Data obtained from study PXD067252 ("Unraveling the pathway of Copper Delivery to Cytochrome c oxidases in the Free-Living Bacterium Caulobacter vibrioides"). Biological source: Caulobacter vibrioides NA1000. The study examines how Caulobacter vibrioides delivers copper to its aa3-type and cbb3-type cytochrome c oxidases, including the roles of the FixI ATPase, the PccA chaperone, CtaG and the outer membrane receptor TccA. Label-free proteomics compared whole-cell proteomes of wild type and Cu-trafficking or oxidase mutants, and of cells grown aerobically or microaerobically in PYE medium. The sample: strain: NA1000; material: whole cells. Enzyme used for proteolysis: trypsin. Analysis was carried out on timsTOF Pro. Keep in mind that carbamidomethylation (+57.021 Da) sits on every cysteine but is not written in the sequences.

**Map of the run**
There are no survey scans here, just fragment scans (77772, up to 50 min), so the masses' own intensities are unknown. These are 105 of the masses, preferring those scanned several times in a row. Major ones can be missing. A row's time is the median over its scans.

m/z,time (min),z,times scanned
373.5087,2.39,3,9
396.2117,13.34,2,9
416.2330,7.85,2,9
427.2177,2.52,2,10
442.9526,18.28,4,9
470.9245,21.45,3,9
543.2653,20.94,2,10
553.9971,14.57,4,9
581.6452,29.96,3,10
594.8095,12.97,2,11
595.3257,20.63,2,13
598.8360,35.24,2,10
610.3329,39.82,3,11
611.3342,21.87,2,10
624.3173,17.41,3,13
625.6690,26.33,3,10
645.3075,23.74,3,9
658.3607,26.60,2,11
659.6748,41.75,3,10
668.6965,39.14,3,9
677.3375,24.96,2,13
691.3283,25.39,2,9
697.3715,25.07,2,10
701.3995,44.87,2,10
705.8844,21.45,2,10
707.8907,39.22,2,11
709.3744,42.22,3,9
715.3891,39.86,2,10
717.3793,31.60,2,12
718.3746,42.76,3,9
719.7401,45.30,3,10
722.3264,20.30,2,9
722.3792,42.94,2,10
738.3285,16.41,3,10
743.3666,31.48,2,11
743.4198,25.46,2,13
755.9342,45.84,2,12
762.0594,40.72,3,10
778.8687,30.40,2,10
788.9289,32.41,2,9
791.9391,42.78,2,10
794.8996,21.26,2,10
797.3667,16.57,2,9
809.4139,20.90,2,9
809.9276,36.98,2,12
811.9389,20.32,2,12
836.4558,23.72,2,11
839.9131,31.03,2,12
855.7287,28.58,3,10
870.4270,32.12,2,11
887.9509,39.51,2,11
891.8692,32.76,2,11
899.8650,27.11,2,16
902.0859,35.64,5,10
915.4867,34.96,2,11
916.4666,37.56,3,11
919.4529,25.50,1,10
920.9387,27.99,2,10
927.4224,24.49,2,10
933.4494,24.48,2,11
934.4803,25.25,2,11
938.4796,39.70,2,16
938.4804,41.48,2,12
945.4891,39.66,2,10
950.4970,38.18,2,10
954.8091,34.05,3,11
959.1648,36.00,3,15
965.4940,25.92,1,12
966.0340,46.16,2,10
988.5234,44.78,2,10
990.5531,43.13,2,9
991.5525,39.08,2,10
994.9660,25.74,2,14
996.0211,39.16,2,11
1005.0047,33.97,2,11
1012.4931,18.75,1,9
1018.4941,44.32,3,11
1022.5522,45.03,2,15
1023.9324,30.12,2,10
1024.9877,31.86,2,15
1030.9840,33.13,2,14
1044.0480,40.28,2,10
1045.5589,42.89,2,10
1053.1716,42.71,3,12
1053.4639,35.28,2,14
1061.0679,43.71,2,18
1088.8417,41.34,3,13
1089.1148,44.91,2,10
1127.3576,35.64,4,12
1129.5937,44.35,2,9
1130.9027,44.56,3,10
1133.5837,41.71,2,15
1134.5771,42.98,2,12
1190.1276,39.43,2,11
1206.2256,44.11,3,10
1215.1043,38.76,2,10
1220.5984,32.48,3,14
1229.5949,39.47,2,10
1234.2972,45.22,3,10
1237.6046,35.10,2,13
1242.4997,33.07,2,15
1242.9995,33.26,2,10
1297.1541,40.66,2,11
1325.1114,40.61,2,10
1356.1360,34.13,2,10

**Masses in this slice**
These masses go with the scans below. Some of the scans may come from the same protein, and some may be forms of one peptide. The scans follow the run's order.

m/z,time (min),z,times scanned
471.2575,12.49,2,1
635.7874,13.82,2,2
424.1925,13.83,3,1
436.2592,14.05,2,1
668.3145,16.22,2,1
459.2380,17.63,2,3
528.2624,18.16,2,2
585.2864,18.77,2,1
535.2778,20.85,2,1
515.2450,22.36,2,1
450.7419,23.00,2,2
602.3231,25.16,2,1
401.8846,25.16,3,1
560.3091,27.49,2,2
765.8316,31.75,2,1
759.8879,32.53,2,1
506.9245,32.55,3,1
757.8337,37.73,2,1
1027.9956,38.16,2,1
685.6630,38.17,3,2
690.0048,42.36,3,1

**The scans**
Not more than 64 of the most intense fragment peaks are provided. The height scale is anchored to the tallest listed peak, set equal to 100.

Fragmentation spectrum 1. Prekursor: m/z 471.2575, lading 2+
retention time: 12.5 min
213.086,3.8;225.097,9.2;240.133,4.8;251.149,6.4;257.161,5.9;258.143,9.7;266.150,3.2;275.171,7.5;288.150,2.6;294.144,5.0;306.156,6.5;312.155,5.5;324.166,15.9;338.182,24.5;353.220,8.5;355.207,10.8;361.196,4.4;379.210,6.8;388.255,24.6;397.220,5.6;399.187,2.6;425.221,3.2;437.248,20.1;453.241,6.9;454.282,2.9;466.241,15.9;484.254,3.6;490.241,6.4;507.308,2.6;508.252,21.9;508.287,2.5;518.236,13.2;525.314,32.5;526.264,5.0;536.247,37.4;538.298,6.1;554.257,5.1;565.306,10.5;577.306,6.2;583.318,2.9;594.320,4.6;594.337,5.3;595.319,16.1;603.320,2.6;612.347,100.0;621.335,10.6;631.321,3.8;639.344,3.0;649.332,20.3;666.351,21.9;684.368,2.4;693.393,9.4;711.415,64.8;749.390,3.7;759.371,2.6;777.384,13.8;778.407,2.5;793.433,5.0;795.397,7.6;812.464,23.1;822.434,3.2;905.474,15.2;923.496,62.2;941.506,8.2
Fragment assignments:
m/z 612.35: y5
m/z 711.42: y6
m/z 536.25: b5-H2O
m/z 525.31: y4
m/z 388.26: y3
m/z 338.18: internal SHL
m/z 812.46: y7
m/z 649.33: b6-H2O
m/z 437.25: internal VSHL
m/z 595.32: y5-NH3
m/z 324.17: internal VSH
m/z 466.24: internal SHLQ
m/z 777.38: b7-H2O
m/z 258.14: y2-NH3
m/z 225.10: internal SH
m/z 941.51: prec
m/z 795.40: b7
m/z 275.17: y2
m/z 379.21: internal HLQ
m/z 306.16: internal VSH-H2O
m/z 251.15: internal HL
m/z 257.16: y2-H2O
m/z 312.16: b3-H2O
m/z 594.34: y5-H2O
m/z 554.26: b5
m/z 526.26: a5
m/z 213.09: b2-H2O
m/z 399.19: b4-H2O
m/z 508.29: y4-NH3
Suggested sequence: ETVSHLQK, probability 99%

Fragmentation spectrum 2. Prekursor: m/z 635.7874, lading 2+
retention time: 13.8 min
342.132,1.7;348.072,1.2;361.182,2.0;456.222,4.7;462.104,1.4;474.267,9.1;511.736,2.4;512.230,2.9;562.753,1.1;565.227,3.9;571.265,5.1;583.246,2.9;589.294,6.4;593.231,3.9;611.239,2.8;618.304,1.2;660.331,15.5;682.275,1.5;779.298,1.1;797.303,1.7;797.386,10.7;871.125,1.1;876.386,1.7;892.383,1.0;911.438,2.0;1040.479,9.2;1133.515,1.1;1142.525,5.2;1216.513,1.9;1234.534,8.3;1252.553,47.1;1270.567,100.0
Fragment assignments:
m/z 1270.57: prec
m/z 660.33: y6
m/z 797.39: y7
m/z 1040.48: y9
m/z 474.27: y4
m/z 589.29: y5
m/z 571.27: y10^2
m/z 456.22: y8^2
m/z 593.23: b5-H2O
m/z 583.25: a5
m/z 512.23: y9-NH3^2
m/z 611.24: b5
m/z 511.74: y9-H2O^2
m/z 361.18: y3
m/z 911.44: y8
m/z 797.30: b7
m/z 342.13: b3-H2O
m/z 682.28: b6
m/z 562.75: y10-NH3^2
m/z 779.30: b7-H2O
m/z 892.38: b8-H2O
Suggested sequence: ETENHADLADR, probability 99%

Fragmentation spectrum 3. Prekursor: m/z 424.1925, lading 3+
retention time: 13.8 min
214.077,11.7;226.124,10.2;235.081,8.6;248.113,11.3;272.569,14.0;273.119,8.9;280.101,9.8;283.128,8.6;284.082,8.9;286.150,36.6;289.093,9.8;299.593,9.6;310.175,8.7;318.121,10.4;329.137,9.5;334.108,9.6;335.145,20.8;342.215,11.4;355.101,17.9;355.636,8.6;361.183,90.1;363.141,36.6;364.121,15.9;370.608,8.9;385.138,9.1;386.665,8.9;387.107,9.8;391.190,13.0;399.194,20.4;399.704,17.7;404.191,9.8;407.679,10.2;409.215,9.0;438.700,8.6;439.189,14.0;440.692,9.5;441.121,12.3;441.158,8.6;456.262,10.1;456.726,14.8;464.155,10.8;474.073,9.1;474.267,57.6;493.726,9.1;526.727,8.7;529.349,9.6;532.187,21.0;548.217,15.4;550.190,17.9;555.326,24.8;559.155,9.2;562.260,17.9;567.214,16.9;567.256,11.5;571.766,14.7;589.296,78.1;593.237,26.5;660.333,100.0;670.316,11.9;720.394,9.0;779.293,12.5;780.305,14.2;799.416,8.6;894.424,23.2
Same neutral mass as scan 2, in a different charge state and at about the same time. The peaks in common include scan 2's y3, y4, y5 and y6.
Fragment assignments:
m/z 660.33: y6
m/z 361.18: y3
m/z 589.30: y5
m/z 474.27: y4
m/z 286.15: y5-H2O^2
m/z 593.24: b5-H2O
m/z 399.19: y7^2
m/z 562.26: y10-H2O^2
m/z 779.29: b7-H2O
m/z 456.26: y4-H2O
m/z 273.12: y2-NH3
Suggested sequence: ETENHADLADR, probability 99%

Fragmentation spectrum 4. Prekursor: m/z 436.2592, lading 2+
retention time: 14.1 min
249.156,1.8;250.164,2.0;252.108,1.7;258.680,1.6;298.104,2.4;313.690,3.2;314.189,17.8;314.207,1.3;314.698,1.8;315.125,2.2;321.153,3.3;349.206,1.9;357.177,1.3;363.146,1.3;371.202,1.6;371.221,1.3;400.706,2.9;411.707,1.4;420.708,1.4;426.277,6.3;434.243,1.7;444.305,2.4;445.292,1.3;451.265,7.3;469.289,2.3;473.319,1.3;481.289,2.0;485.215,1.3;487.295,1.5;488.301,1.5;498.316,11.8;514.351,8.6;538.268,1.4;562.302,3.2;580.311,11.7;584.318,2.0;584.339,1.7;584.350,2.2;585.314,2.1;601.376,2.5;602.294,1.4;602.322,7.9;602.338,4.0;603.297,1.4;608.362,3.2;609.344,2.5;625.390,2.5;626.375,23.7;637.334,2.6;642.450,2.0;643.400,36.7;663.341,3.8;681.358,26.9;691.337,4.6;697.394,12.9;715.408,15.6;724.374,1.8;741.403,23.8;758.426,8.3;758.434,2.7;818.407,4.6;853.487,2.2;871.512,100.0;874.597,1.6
Fragment assignments:
m/z 871.51: prec
m/z 643.40: y5
m/z 741.40: y6-NH3
m/z 626.38: y5-NH3
m/z 697.39: b6
m/z 498.32: y4-NH3
m/z 758.43: y6
m/z 313.69: y5-NH3^2
m/z 444.31: y3
m/z 469.29: internal QALR
m/z 349.21: b6^2
m/z 371.20: y6-NH3^2
m/z 357.18: b3
Suggested sequence: IDQALRR, probability 75%

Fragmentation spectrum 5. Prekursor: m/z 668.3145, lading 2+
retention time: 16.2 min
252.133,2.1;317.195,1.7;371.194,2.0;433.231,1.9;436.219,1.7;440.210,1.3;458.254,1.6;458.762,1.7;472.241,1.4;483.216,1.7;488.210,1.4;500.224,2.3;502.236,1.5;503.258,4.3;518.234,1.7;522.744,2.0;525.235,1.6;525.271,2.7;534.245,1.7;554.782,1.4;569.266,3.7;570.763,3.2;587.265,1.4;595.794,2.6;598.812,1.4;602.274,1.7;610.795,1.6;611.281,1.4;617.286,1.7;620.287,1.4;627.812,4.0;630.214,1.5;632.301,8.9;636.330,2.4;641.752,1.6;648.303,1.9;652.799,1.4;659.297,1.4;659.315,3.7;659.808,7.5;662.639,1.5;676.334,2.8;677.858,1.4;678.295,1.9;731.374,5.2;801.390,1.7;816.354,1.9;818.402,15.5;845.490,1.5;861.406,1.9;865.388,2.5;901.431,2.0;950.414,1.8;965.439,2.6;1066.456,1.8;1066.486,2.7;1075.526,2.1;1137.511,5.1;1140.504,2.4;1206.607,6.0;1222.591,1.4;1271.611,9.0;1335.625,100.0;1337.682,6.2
Fragment assignments:
m/z 1335.63: prec
m/z 818.40: y7
m/z 632.30: y5
m/z 659.81: prec-NH3^2
m/z 731.37: y6
m/z 503.26: y4
m/z 569.27: y10^2
m/z 659.32: prec-H2O^2
m/z 1066.49: y9
m/z 965.44: y8
m/z 500.22: b5-H2O
m/z 252.13: b3-H2O
m/z 371.19: b4
m/z 518.23: b5
m/z 525.24: y9-NH3^2
m/z 611.28: y11-NH3^2
Suggested sequence: PTATM[Oxidation]SVEAQER, probability 99%

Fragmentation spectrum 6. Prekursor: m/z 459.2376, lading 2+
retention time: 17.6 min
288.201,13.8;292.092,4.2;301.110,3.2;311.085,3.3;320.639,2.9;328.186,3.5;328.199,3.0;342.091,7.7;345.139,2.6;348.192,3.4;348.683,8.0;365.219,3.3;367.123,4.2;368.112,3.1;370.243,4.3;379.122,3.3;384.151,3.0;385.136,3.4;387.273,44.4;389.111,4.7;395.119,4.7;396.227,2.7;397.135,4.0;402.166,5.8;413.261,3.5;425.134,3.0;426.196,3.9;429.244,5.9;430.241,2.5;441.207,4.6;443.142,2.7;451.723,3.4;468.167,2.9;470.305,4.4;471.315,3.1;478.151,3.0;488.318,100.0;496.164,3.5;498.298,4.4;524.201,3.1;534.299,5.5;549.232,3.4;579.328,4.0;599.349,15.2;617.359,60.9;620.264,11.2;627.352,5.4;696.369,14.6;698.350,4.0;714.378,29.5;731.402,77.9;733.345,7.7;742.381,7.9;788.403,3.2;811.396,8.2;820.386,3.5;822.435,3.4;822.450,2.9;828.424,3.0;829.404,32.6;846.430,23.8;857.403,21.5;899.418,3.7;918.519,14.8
Fragment assignments:
m/z 488.32: y4
m/z 731.40: y6
m/z 617.36: y5
m/z 387.27: y3
m/z 829.40: y7-NH3
m/z 714.38: y6-NH3
m/z 846.43: y7
m/z 599.35: y5-H2O
m/z 288.20: y2
m/z 470.31: y4-H2O
m/z 370.24: y3-NH3
m/z 301.11: b3
m/z 828.42: y7-H2O
m/z 345.14: internal NET
Suggested sequence: ADNETVIR, probability 99%

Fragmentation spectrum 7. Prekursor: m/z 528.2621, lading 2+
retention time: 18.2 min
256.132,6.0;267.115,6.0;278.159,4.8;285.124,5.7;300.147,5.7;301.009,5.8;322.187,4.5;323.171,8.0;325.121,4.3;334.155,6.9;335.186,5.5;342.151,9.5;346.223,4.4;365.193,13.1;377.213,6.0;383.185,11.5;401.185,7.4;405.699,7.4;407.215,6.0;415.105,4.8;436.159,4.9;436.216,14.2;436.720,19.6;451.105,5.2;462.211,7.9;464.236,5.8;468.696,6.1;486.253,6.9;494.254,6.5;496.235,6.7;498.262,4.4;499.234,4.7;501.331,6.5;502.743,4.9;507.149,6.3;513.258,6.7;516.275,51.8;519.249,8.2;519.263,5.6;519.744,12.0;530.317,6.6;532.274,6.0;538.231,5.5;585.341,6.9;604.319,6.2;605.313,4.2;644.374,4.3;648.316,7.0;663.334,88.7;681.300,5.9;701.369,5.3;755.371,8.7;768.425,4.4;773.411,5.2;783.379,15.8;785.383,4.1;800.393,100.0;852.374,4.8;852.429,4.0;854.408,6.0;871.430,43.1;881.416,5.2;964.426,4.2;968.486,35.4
Fragment assignments:
m/z 800.39: y6
m/z 663.33: y5
m/z 516.28: y4
m/z 871.43: y7
m/z 968.49: y8
m/z 783.38: y6-NH3
m/z 436.22: y7^2
m/z 519.74: prec-NH3^2
m/z 256.13: b3
m/z 854.41: y7-NH3
m/z 519.26: prec-H2O^2
m/z 881.42: b8
m/z 499.23: y4-NH3
m/z 322.19: y2
Suggested sequence: SPAHFGHFR, probability 99%

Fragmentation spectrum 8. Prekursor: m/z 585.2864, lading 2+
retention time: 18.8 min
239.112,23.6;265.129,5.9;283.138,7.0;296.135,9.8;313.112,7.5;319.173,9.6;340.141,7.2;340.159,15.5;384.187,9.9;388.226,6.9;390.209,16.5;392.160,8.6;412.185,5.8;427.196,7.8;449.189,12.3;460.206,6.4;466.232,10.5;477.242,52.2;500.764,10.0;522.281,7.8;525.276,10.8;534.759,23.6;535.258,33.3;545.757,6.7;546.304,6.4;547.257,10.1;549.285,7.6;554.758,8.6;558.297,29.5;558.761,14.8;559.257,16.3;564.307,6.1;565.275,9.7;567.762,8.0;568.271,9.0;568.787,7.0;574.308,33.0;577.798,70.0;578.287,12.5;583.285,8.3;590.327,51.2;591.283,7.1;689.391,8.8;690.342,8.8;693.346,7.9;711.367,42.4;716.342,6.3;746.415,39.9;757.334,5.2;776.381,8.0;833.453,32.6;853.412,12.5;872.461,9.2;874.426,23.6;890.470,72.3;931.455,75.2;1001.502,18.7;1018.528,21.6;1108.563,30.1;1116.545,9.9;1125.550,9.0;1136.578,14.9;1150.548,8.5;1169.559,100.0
Fragment assignments:
m/z 1169.56: prec
m/z 931.46: y7
m/z 711.37: y5
m/z 574.31: y4
m/z 534.76: y8^2
m/z 874.43: y6
m/z 239.11: b2
m/z 466.23: y7^2
m/z 296.14: b3
m/z 388.23: y3
Suggested sequence: THGYHWNVR, probability 99%

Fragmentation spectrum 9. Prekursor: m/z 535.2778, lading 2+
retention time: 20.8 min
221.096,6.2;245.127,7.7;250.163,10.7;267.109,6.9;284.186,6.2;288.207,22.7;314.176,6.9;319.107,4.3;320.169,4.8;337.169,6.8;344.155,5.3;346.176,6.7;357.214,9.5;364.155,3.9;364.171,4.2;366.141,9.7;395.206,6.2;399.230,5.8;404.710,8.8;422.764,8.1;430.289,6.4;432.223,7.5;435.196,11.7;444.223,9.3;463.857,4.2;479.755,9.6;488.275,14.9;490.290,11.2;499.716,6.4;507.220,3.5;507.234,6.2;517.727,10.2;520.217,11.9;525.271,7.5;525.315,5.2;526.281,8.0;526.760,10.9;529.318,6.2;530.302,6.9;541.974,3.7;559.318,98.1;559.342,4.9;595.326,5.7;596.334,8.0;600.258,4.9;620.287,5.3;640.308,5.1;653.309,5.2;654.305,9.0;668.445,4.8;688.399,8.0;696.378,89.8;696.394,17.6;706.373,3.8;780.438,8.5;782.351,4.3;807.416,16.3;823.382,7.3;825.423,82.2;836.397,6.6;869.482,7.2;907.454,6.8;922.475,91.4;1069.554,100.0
Fragment assignments:
m/z 559.32: y5
m/z 922.48: y8
m/z 696.38: y6
m/z 825.42: y7
m/z 288.21: y2
m/z 807.42: y7-H2O
m/z 488.28: y4
m/z 435.20: internal PEHA
m/z 526.76: prec-NH3^2
m/z 245.13: b2
m/z 267.11: internal EH
m/z 346.18: a3
m/z 399.23: y3-H2O
m/z 653.31: b6
m/z 782.35: b7
Suggested sequence: FPEHAAEIR, probability 99%

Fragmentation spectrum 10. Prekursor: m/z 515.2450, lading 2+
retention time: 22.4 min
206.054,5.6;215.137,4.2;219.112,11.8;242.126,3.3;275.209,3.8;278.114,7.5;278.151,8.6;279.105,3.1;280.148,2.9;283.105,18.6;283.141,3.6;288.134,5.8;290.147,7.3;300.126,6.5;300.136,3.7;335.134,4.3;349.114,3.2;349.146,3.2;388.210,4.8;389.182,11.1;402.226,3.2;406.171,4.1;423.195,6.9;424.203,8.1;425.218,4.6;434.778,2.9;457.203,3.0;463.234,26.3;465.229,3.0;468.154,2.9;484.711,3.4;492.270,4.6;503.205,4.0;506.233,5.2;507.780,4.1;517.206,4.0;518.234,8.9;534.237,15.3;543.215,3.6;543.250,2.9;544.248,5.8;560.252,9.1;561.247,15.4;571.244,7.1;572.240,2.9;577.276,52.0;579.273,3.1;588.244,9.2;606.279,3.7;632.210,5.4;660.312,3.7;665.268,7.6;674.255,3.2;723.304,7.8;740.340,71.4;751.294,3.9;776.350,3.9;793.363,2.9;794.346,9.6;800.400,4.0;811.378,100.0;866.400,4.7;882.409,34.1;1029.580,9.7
Fragment assignments:
m/z 811.38: y7
m/z 740.34: y6
m/z 577.28: y5
m/z 882.41: y8
m/z 463.23: y4
m/z 219.11: b2
m/z 389.18: y3-NH3
m/z 794.35: y7-NH3
m/z 560.25: y5-NH3
m/z 278.15: y2
m/z 723.30: y6-NH3
m/z 278.11: internal YN
m/z 290.15: b3
m/z 506.23: prec-H2O^2
m/z 335.13: internal YNG
m/z 406.17: internal AYNG
Suggested sequence: FAAYNGQMK, probability 99%

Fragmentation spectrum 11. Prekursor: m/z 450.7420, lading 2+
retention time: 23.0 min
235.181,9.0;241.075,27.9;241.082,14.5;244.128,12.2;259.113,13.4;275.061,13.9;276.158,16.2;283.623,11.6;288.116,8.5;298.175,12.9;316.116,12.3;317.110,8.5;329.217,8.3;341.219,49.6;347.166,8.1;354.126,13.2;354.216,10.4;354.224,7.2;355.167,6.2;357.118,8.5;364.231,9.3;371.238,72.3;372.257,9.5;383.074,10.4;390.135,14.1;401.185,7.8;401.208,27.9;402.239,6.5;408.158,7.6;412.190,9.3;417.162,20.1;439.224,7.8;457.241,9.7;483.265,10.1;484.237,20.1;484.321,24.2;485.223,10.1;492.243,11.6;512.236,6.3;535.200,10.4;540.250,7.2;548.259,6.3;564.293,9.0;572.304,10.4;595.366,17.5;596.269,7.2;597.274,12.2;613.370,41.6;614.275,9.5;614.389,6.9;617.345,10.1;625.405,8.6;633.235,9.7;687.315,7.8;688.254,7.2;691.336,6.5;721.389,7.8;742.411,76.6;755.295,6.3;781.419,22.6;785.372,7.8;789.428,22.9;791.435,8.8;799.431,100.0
Fragment assignments:
m/z 799.43: y7
m/z 742.41: y6
m/z 371.24: y3
m/z 613.37: y5
m/z 484.32: y4
m/z 781.42: y7-H2O
m/z 417.16: b4
m/z 595.37: y5-H2O
m/z 316.12: internal GEE
m/z 354.22: y3-NH3
m/z 288.12: b3
m/z 512.24: b5-H2O
Suggested sequence: TGEELPVR, probability 99%

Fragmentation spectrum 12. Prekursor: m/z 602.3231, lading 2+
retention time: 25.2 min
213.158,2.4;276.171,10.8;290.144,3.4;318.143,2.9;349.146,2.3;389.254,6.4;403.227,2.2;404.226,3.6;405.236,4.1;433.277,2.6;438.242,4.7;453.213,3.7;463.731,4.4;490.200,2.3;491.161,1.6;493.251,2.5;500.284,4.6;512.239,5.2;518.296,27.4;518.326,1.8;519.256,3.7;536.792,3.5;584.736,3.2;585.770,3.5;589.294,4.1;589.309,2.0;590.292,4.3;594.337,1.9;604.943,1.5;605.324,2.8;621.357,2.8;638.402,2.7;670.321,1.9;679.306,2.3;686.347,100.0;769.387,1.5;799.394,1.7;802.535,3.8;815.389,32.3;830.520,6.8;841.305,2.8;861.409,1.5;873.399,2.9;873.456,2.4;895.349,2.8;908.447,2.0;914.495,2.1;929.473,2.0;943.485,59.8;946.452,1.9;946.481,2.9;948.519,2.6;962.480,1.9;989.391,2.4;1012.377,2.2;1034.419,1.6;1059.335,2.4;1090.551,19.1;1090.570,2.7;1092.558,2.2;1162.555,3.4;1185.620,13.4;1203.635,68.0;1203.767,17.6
Fragment assignments:
m/z 686.35: y6
m/z 1203.64: prec
m/z 943.49: y8
m/z 815.39: y7
m/z 518.30: b4
m/z 1090.55: y9
m/z 276.17: internal FK
m/z 389.25: b3
m/z 500.28: b4-H2O
m/z 463.73: y8-NH3^2
m/z 589.29: y5
m/z 290.14: y2
m/z 403.23: y3
m/z 914.50: b8
Suggested sequence: IFKEPADLDR, probability 99%

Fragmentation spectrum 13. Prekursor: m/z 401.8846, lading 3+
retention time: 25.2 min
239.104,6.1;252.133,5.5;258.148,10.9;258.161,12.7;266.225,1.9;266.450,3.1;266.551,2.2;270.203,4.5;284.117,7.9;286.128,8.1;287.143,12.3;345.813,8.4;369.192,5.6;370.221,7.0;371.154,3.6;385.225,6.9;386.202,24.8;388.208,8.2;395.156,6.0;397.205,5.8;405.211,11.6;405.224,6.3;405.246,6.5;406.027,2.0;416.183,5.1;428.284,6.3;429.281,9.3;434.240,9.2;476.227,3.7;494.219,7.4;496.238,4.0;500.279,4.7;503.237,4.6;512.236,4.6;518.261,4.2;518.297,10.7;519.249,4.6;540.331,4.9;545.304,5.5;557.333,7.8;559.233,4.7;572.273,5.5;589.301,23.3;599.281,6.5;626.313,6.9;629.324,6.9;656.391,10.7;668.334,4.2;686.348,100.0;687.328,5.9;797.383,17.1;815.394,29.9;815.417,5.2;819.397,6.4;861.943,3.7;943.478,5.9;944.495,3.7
The same neutral mass as scan 12, in a different charge state and at about the same time. The peaks in common include that scan's b4, y5, y6, y7 and y8.
Fragment assignments:
m/z 686.35: y6
m/z 815.39: y7
m/z 386.20: y3-NH3
m/z 589.30: y5
m/z 797.38: y7-H2O
m/z 258.15: internal KE
m/z 518.30: b4
m/z 385.23: y3-H2O
m/z 943.48: y8
m/z 572.27: y5-NH3
m/z 500.28: b4-H2O
m/z 512.24: internal PADLD
m/z 518.26: y4
m/z 668.33: y6-H2O
Suggested sequence: IFKEPADLDR, probability 99%

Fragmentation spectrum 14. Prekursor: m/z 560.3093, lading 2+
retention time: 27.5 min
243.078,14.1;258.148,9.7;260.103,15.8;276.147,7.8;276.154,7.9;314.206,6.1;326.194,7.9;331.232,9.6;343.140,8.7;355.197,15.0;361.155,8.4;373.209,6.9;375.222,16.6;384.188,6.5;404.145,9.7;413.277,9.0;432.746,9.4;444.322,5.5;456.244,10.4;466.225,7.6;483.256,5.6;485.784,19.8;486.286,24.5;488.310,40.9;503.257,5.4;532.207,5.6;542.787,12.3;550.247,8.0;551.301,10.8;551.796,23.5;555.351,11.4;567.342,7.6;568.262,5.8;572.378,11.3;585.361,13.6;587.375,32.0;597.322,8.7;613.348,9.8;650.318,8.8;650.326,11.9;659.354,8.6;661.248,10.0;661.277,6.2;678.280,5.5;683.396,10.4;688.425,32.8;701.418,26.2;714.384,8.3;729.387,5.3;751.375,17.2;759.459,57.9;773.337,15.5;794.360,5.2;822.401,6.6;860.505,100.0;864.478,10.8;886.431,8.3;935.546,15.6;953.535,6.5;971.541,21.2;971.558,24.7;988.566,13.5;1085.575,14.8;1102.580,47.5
Fragment assignments:
m/z 860.51: y8
m/z 759.46: y7
m/z 488.31: y4
m/z 688.43: y6
m/z 587.38: y5
m/z 551.80: prec-NH3^2
m/z 971.54: y9-NH3
m/z 485.78: y9-H2O^2
m/z 375.22: y3
m/z 260.10: b2
m/z 243.08: b2-NH3
m/z 988.57: y9
m/z 551.30: prec-H2O^2
m/z 258.15: y2-H2O
m/z 413.28: internal TVLV
m/z 343.14: b3-H2O
m/z 361.16: b3
m/z 276.15: y2
m/z 373.21: internal TATV
m/z 314.21: internal TVL
Suggested sequence: MQTATVLVEK, probability 99%
Likely interfering peptide: QEYEQLIAK/2 at m/z 561.30, with y3 331.23, y5 572.38, y6 701.42, y7 864.48

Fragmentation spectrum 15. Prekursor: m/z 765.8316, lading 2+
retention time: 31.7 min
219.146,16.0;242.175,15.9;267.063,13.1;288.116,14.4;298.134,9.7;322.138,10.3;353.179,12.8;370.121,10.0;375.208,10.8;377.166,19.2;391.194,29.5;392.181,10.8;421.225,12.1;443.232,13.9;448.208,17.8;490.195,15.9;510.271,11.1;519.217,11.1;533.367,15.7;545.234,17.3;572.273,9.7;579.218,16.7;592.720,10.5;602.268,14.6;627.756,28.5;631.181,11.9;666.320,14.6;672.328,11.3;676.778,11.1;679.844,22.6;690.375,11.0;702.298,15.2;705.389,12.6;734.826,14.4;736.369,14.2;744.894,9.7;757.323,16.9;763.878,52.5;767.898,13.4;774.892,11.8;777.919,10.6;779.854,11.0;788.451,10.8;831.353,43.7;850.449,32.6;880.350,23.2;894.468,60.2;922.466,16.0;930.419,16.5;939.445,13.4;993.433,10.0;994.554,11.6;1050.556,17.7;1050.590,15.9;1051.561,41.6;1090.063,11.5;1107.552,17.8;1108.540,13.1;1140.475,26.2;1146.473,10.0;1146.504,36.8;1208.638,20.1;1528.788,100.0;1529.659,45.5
Fragment assignments:
m/z 391.19: b3
m/z 627.76: y11^2
m/z 1140.48: y10
m/z 880.35: y8
m/z 448.21: y4
m/z 757.32: prec-NH3^2
m/z 993.43: y9
Suggested sequence: YLNM[Oxidation]LDDAMSGER, probability 90%

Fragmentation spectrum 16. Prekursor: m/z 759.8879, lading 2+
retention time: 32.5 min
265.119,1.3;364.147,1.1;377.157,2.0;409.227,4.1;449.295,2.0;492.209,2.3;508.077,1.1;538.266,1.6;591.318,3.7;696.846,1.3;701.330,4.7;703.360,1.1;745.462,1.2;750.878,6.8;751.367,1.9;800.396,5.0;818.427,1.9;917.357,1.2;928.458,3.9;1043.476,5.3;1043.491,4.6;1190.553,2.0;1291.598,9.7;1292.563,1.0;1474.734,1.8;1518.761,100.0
Fragment assignments:
m/z 1518.76: prec
m/z 1291.60: y10
m/z 750.88: prec-H2O^2
m/z 1043.48: y8
m/z 800.40: y6
m/z 701.33: y5
m/z 409.23: y3
m/z 928.46: y7
m/z 591.32: b5
m/z 492.21: internal TFDQ
m/z 1190.55: y9
m/z 751.37: prec-NH3^2
m/z 538.27: y4
Suggested sequence: KVTFDQVYEAYR, probability 99%

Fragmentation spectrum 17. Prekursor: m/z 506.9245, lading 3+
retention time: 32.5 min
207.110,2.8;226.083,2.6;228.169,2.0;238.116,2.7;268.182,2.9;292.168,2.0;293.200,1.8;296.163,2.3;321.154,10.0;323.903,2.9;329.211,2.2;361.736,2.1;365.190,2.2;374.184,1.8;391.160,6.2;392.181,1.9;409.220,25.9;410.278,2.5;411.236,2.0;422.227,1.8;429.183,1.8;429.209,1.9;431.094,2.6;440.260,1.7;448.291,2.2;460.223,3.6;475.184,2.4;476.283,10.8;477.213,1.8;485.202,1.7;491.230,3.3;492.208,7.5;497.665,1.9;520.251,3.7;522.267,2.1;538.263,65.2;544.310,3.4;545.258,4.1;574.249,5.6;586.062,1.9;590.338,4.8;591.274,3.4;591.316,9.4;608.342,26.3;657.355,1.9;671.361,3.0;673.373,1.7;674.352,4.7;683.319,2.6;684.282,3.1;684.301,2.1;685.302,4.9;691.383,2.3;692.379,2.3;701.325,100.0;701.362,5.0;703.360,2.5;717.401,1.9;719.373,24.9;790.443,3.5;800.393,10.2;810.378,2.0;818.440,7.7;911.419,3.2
Same neutral mass as scan 16, at another charge and at about the same time. The peaks in common include that scan's b5, y3, y4, y5 and y6.
Fragment assignments:
m/z 701.33: y5
m/z 538.26: y4
m/z 409.22: y3
m/z 719.37: b6
m/z 476.28: b4
m/z 800.39: y6
m/z 321.15: y2-NH3
m/z 591.32: b5
m/z 818.44: b7
m/z 492.21: internal TFDQ
m/z 391.16: internal FDQ
m/z 701.36: b6-H2O
m/z 520.25: y4-H2O
m/z 790.44: a7
m/z 911.42: y7-NH3
m/z 683.32: y5-H2O
m/z 296.16: b5^2
m/z 448.29: a4
m/z 684.30: y5-NH3
m/z 228.17: b2
m/z 392.18: internal VYE
Suggested sequence: KVTFDQVYEAYR, probability 99%

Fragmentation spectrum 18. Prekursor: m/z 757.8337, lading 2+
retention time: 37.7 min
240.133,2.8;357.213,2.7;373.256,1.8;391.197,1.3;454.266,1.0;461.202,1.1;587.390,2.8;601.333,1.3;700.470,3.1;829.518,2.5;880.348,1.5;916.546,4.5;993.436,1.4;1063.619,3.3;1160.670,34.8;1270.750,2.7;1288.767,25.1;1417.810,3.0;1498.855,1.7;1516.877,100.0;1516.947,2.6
Relative to scan 15, the neutral mass is about 16.00 Da lighter. Shared peaks include that scan's b3, y8 and y9.
Fragment assignments:
m/z 880.35: y8
m/z 993.44: y9
m/z 391.20: b3
Suggested sequence: YLNMLDDAMSGER, probability 90%

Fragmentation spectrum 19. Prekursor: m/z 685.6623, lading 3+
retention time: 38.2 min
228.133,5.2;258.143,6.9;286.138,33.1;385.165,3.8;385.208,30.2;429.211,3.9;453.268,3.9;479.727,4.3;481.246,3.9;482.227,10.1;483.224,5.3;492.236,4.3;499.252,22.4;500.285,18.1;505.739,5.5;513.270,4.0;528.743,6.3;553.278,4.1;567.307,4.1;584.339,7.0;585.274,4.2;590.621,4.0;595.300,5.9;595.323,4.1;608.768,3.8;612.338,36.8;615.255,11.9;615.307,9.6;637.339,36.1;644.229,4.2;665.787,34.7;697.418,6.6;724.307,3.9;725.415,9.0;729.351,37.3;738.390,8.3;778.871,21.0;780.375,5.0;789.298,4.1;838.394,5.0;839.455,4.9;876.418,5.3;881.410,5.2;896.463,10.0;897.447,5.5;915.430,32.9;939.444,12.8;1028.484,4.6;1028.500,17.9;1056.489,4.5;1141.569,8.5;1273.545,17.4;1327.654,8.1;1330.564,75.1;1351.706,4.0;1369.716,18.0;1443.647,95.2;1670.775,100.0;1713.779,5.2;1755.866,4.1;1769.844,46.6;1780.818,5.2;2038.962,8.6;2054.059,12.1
Fragment assignments:
m/z 1670.78: y15
m/z 1443.65: y13
m/z 1330.56: y12
m/z 1769.84: y16
m/z 612.34: b6
m/z 637.34: y5
m/z 665.79: y12^2
m/z 286.14: b3
m/z 385.21: b4
m/z 499.25: b5
m/z 778.87: y14^2
m/z 1273.55: y11
m/z 482.23: b5-NH3
m/z 896.46: y8
m/z 725.42: b7
m/z 738.39: y6
m/z 584.34: a6
m/z 258.14: a3
m/z 528.74: y9^2
m/z 876.42: y16-H2O^2
m/z 228.13: internal NI
m/z 839.46: b9
m/z 1056.49: y9
m/z 590.62: y16^3
m/z 481.25: b5-H2O
m/z 608.77: y10^2
Suggested sequence: DGLVNILGGCCGTTPDHIR, probability 99%

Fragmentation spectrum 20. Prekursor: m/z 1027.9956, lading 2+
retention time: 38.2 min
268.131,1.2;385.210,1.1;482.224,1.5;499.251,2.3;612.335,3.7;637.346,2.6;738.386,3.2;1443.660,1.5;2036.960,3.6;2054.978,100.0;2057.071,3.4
Same neutral mass as scan 19, in a different charge state and at about the same time. Shared peaks include that scan's b4, b5, b6, y5, y6 and y13.
Fragment assignments:
m/z 2054.98: prec
m/z 612.34: b6
m/z 738.39: y6
m/z 637.35: y5
m/z 499.25: b5
m/z 482.22: b5-NH3
m/z 1443.66: y13
m/z 268.13: b3-H2O
m/z 385.21: b4
Suggested sequence: DGLVNILGGCCGTTPDHIR, probability 90%

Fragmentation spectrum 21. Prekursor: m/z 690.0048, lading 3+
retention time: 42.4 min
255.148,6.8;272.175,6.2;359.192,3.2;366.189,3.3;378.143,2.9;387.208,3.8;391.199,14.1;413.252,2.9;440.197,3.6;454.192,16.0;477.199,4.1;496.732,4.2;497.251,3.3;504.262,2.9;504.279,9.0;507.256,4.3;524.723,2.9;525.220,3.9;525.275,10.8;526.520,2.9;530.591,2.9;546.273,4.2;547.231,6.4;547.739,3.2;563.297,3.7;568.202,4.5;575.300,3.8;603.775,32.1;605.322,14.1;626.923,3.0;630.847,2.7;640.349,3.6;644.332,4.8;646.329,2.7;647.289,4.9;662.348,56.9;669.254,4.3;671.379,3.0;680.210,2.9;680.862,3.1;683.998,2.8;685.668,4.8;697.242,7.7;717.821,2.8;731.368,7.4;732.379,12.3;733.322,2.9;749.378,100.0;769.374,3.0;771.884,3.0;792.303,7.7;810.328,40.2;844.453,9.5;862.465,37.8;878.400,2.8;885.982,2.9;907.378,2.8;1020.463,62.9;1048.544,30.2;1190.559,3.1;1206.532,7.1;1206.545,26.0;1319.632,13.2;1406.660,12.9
Fragment assignments:
m/z 749.38: y7
m/z 1020.46: b9
m/z 662.35: y6
m/z 810.33: b7
m/z 862.47: y8
m/z 603.78: b10^2
m/z 1048.54: y9
m/z 1206.55: b10
m/z 454.19: b8^2
m/z 391.20: y3
m/z 605.32: y5
m/z 1319.63: b11
m/z 1406.66: b12
m/z 844.45: y8-H2O
m/z 504.28: y4
m/z 697.24: b6
m/z 731.37: y7-H2O
m/z 644.33: y6-H2O
m/z 568.20: b5
m/z 366.19: y7-H2O^2
m/z 359.19: internal ISGT
m/z 684.00: prec-H2O^3
m/z 907.38: b8
Suggested sequence: DEGHEELPIWISGTITDR, probability 99%

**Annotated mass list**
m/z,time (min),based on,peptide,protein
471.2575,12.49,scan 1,ETVSHLQK,dksA
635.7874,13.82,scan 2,ETENHADLADR,dksA
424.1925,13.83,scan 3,ETENHADLADR,dksA
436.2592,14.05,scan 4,IDQALRR (uncertain),"dksA, if the peptide is right"
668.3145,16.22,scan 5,PTATM[Oxidation]SVEAQER,dksA
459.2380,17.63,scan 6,ADNETVIR,Non-specific DNA-binding protein Dps/iron-binding ferritin-like antioxidant protein/ferroxidase (A0A0H3CBW7)
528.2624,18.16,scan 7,SPAHFGHFR,"Haloacid dehalogenase superfamily, subfamily IA (A0A0H3CEW8)"
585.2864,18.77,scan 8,THGYHWNVR,Non-specific DNA-binding protein Dps/iron-binding ferritin-like antioxidant protein/ferroxidase (A0A0H3CBW7)
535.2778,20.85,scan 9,FPEHAAEIR,"Haloacid dehalogenase superfamily, subfamily IA (A0A0H3CEW8)"
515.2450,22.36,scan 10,FAAYNGQMK,Methionine synthase (A0A0H3CBH9)
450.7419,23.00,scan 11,TGEELPVR,Lon endopeptidase-related protein (A0A0H3C586)
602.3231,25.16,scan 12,IFKEPADLDR,"Haloacid dehalogenase superfamily, subfamily IA (A0A0H3CEW8)"
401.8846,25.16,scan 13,IFKEPADLDR,"Haloacid dehalogenase superfamily, subfamily IA (A0A0H3CEW8)"
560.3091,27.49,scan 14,MQTATVLVEK,dksA
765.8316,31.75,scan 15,YLNM[Oxidation]LDDAMSGER,Lon endopeptidase-related protein (A0A0H3C586)
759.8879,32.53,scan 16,KVTFDQVYEAYR,Methionine synthase (A0A0H3CBH9)
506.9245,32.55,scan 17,KVTFDQVYEAYR,Methionine synthase (A0A0H3CBH9)
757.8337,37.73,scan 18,YLNMLDDAMSGER,Lon endopeptidase-related protein (A0A0H3C586)
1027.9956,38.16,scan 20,DGLVNILGGCCGTTPDHIR,Methionine synthase (A0A0H3CBH9)
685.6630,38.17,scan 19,DGLVNILGGCCGTTPDHIR,Methionine synthase (A0A0H3CBH9)
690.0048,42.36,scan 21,DEGHEELPIWISGTITDR,Methionine synthase (A0A0H3CBH9)

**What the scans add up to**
- Scans 1, 2, 3, 5 and 14: 4 peptides of RNA polymerase-binding transcription factor DksA (dksA, B8H0C0). These scans cover residues 1-10, 47-65 and 120-131 of its 142 residues. Scan 4 may belong here too.
- Scans 6 and 8: 2 peptides of Non-specific DNA-binding protein Dps/iron-binding ferritin-like antioxidant protein/ferroxidase (CCNA_02966, A0A0H3CBW7). These scans cover residues 35-43 and 110-117 of its 159 residues.
- Scans 7, 9, 12 and 13: 3 peptides of Haloacid dehalogenase superfamily, subfamily IA (CCNA_03429, A0A0H3CEW8). These scans cover residues 29-38, 69-77 and 126-134 of its 205 residues.
- Scans 10, 16, 17, 19, 20 and 21: 4 peptides of Methionine synthase (CCNA_02222, A0A0H3CBH9). These scans cover residues 48-56, 160-171, 208-225 and 308-326 of its 358 residues.
- Scans 11, 15 and 18: 2 peptides of Lon endopeptidase-related protein (CCNA_00108, A0A0H3C586). These scans cover residues 40-52 and 106-113 of its 225 residues.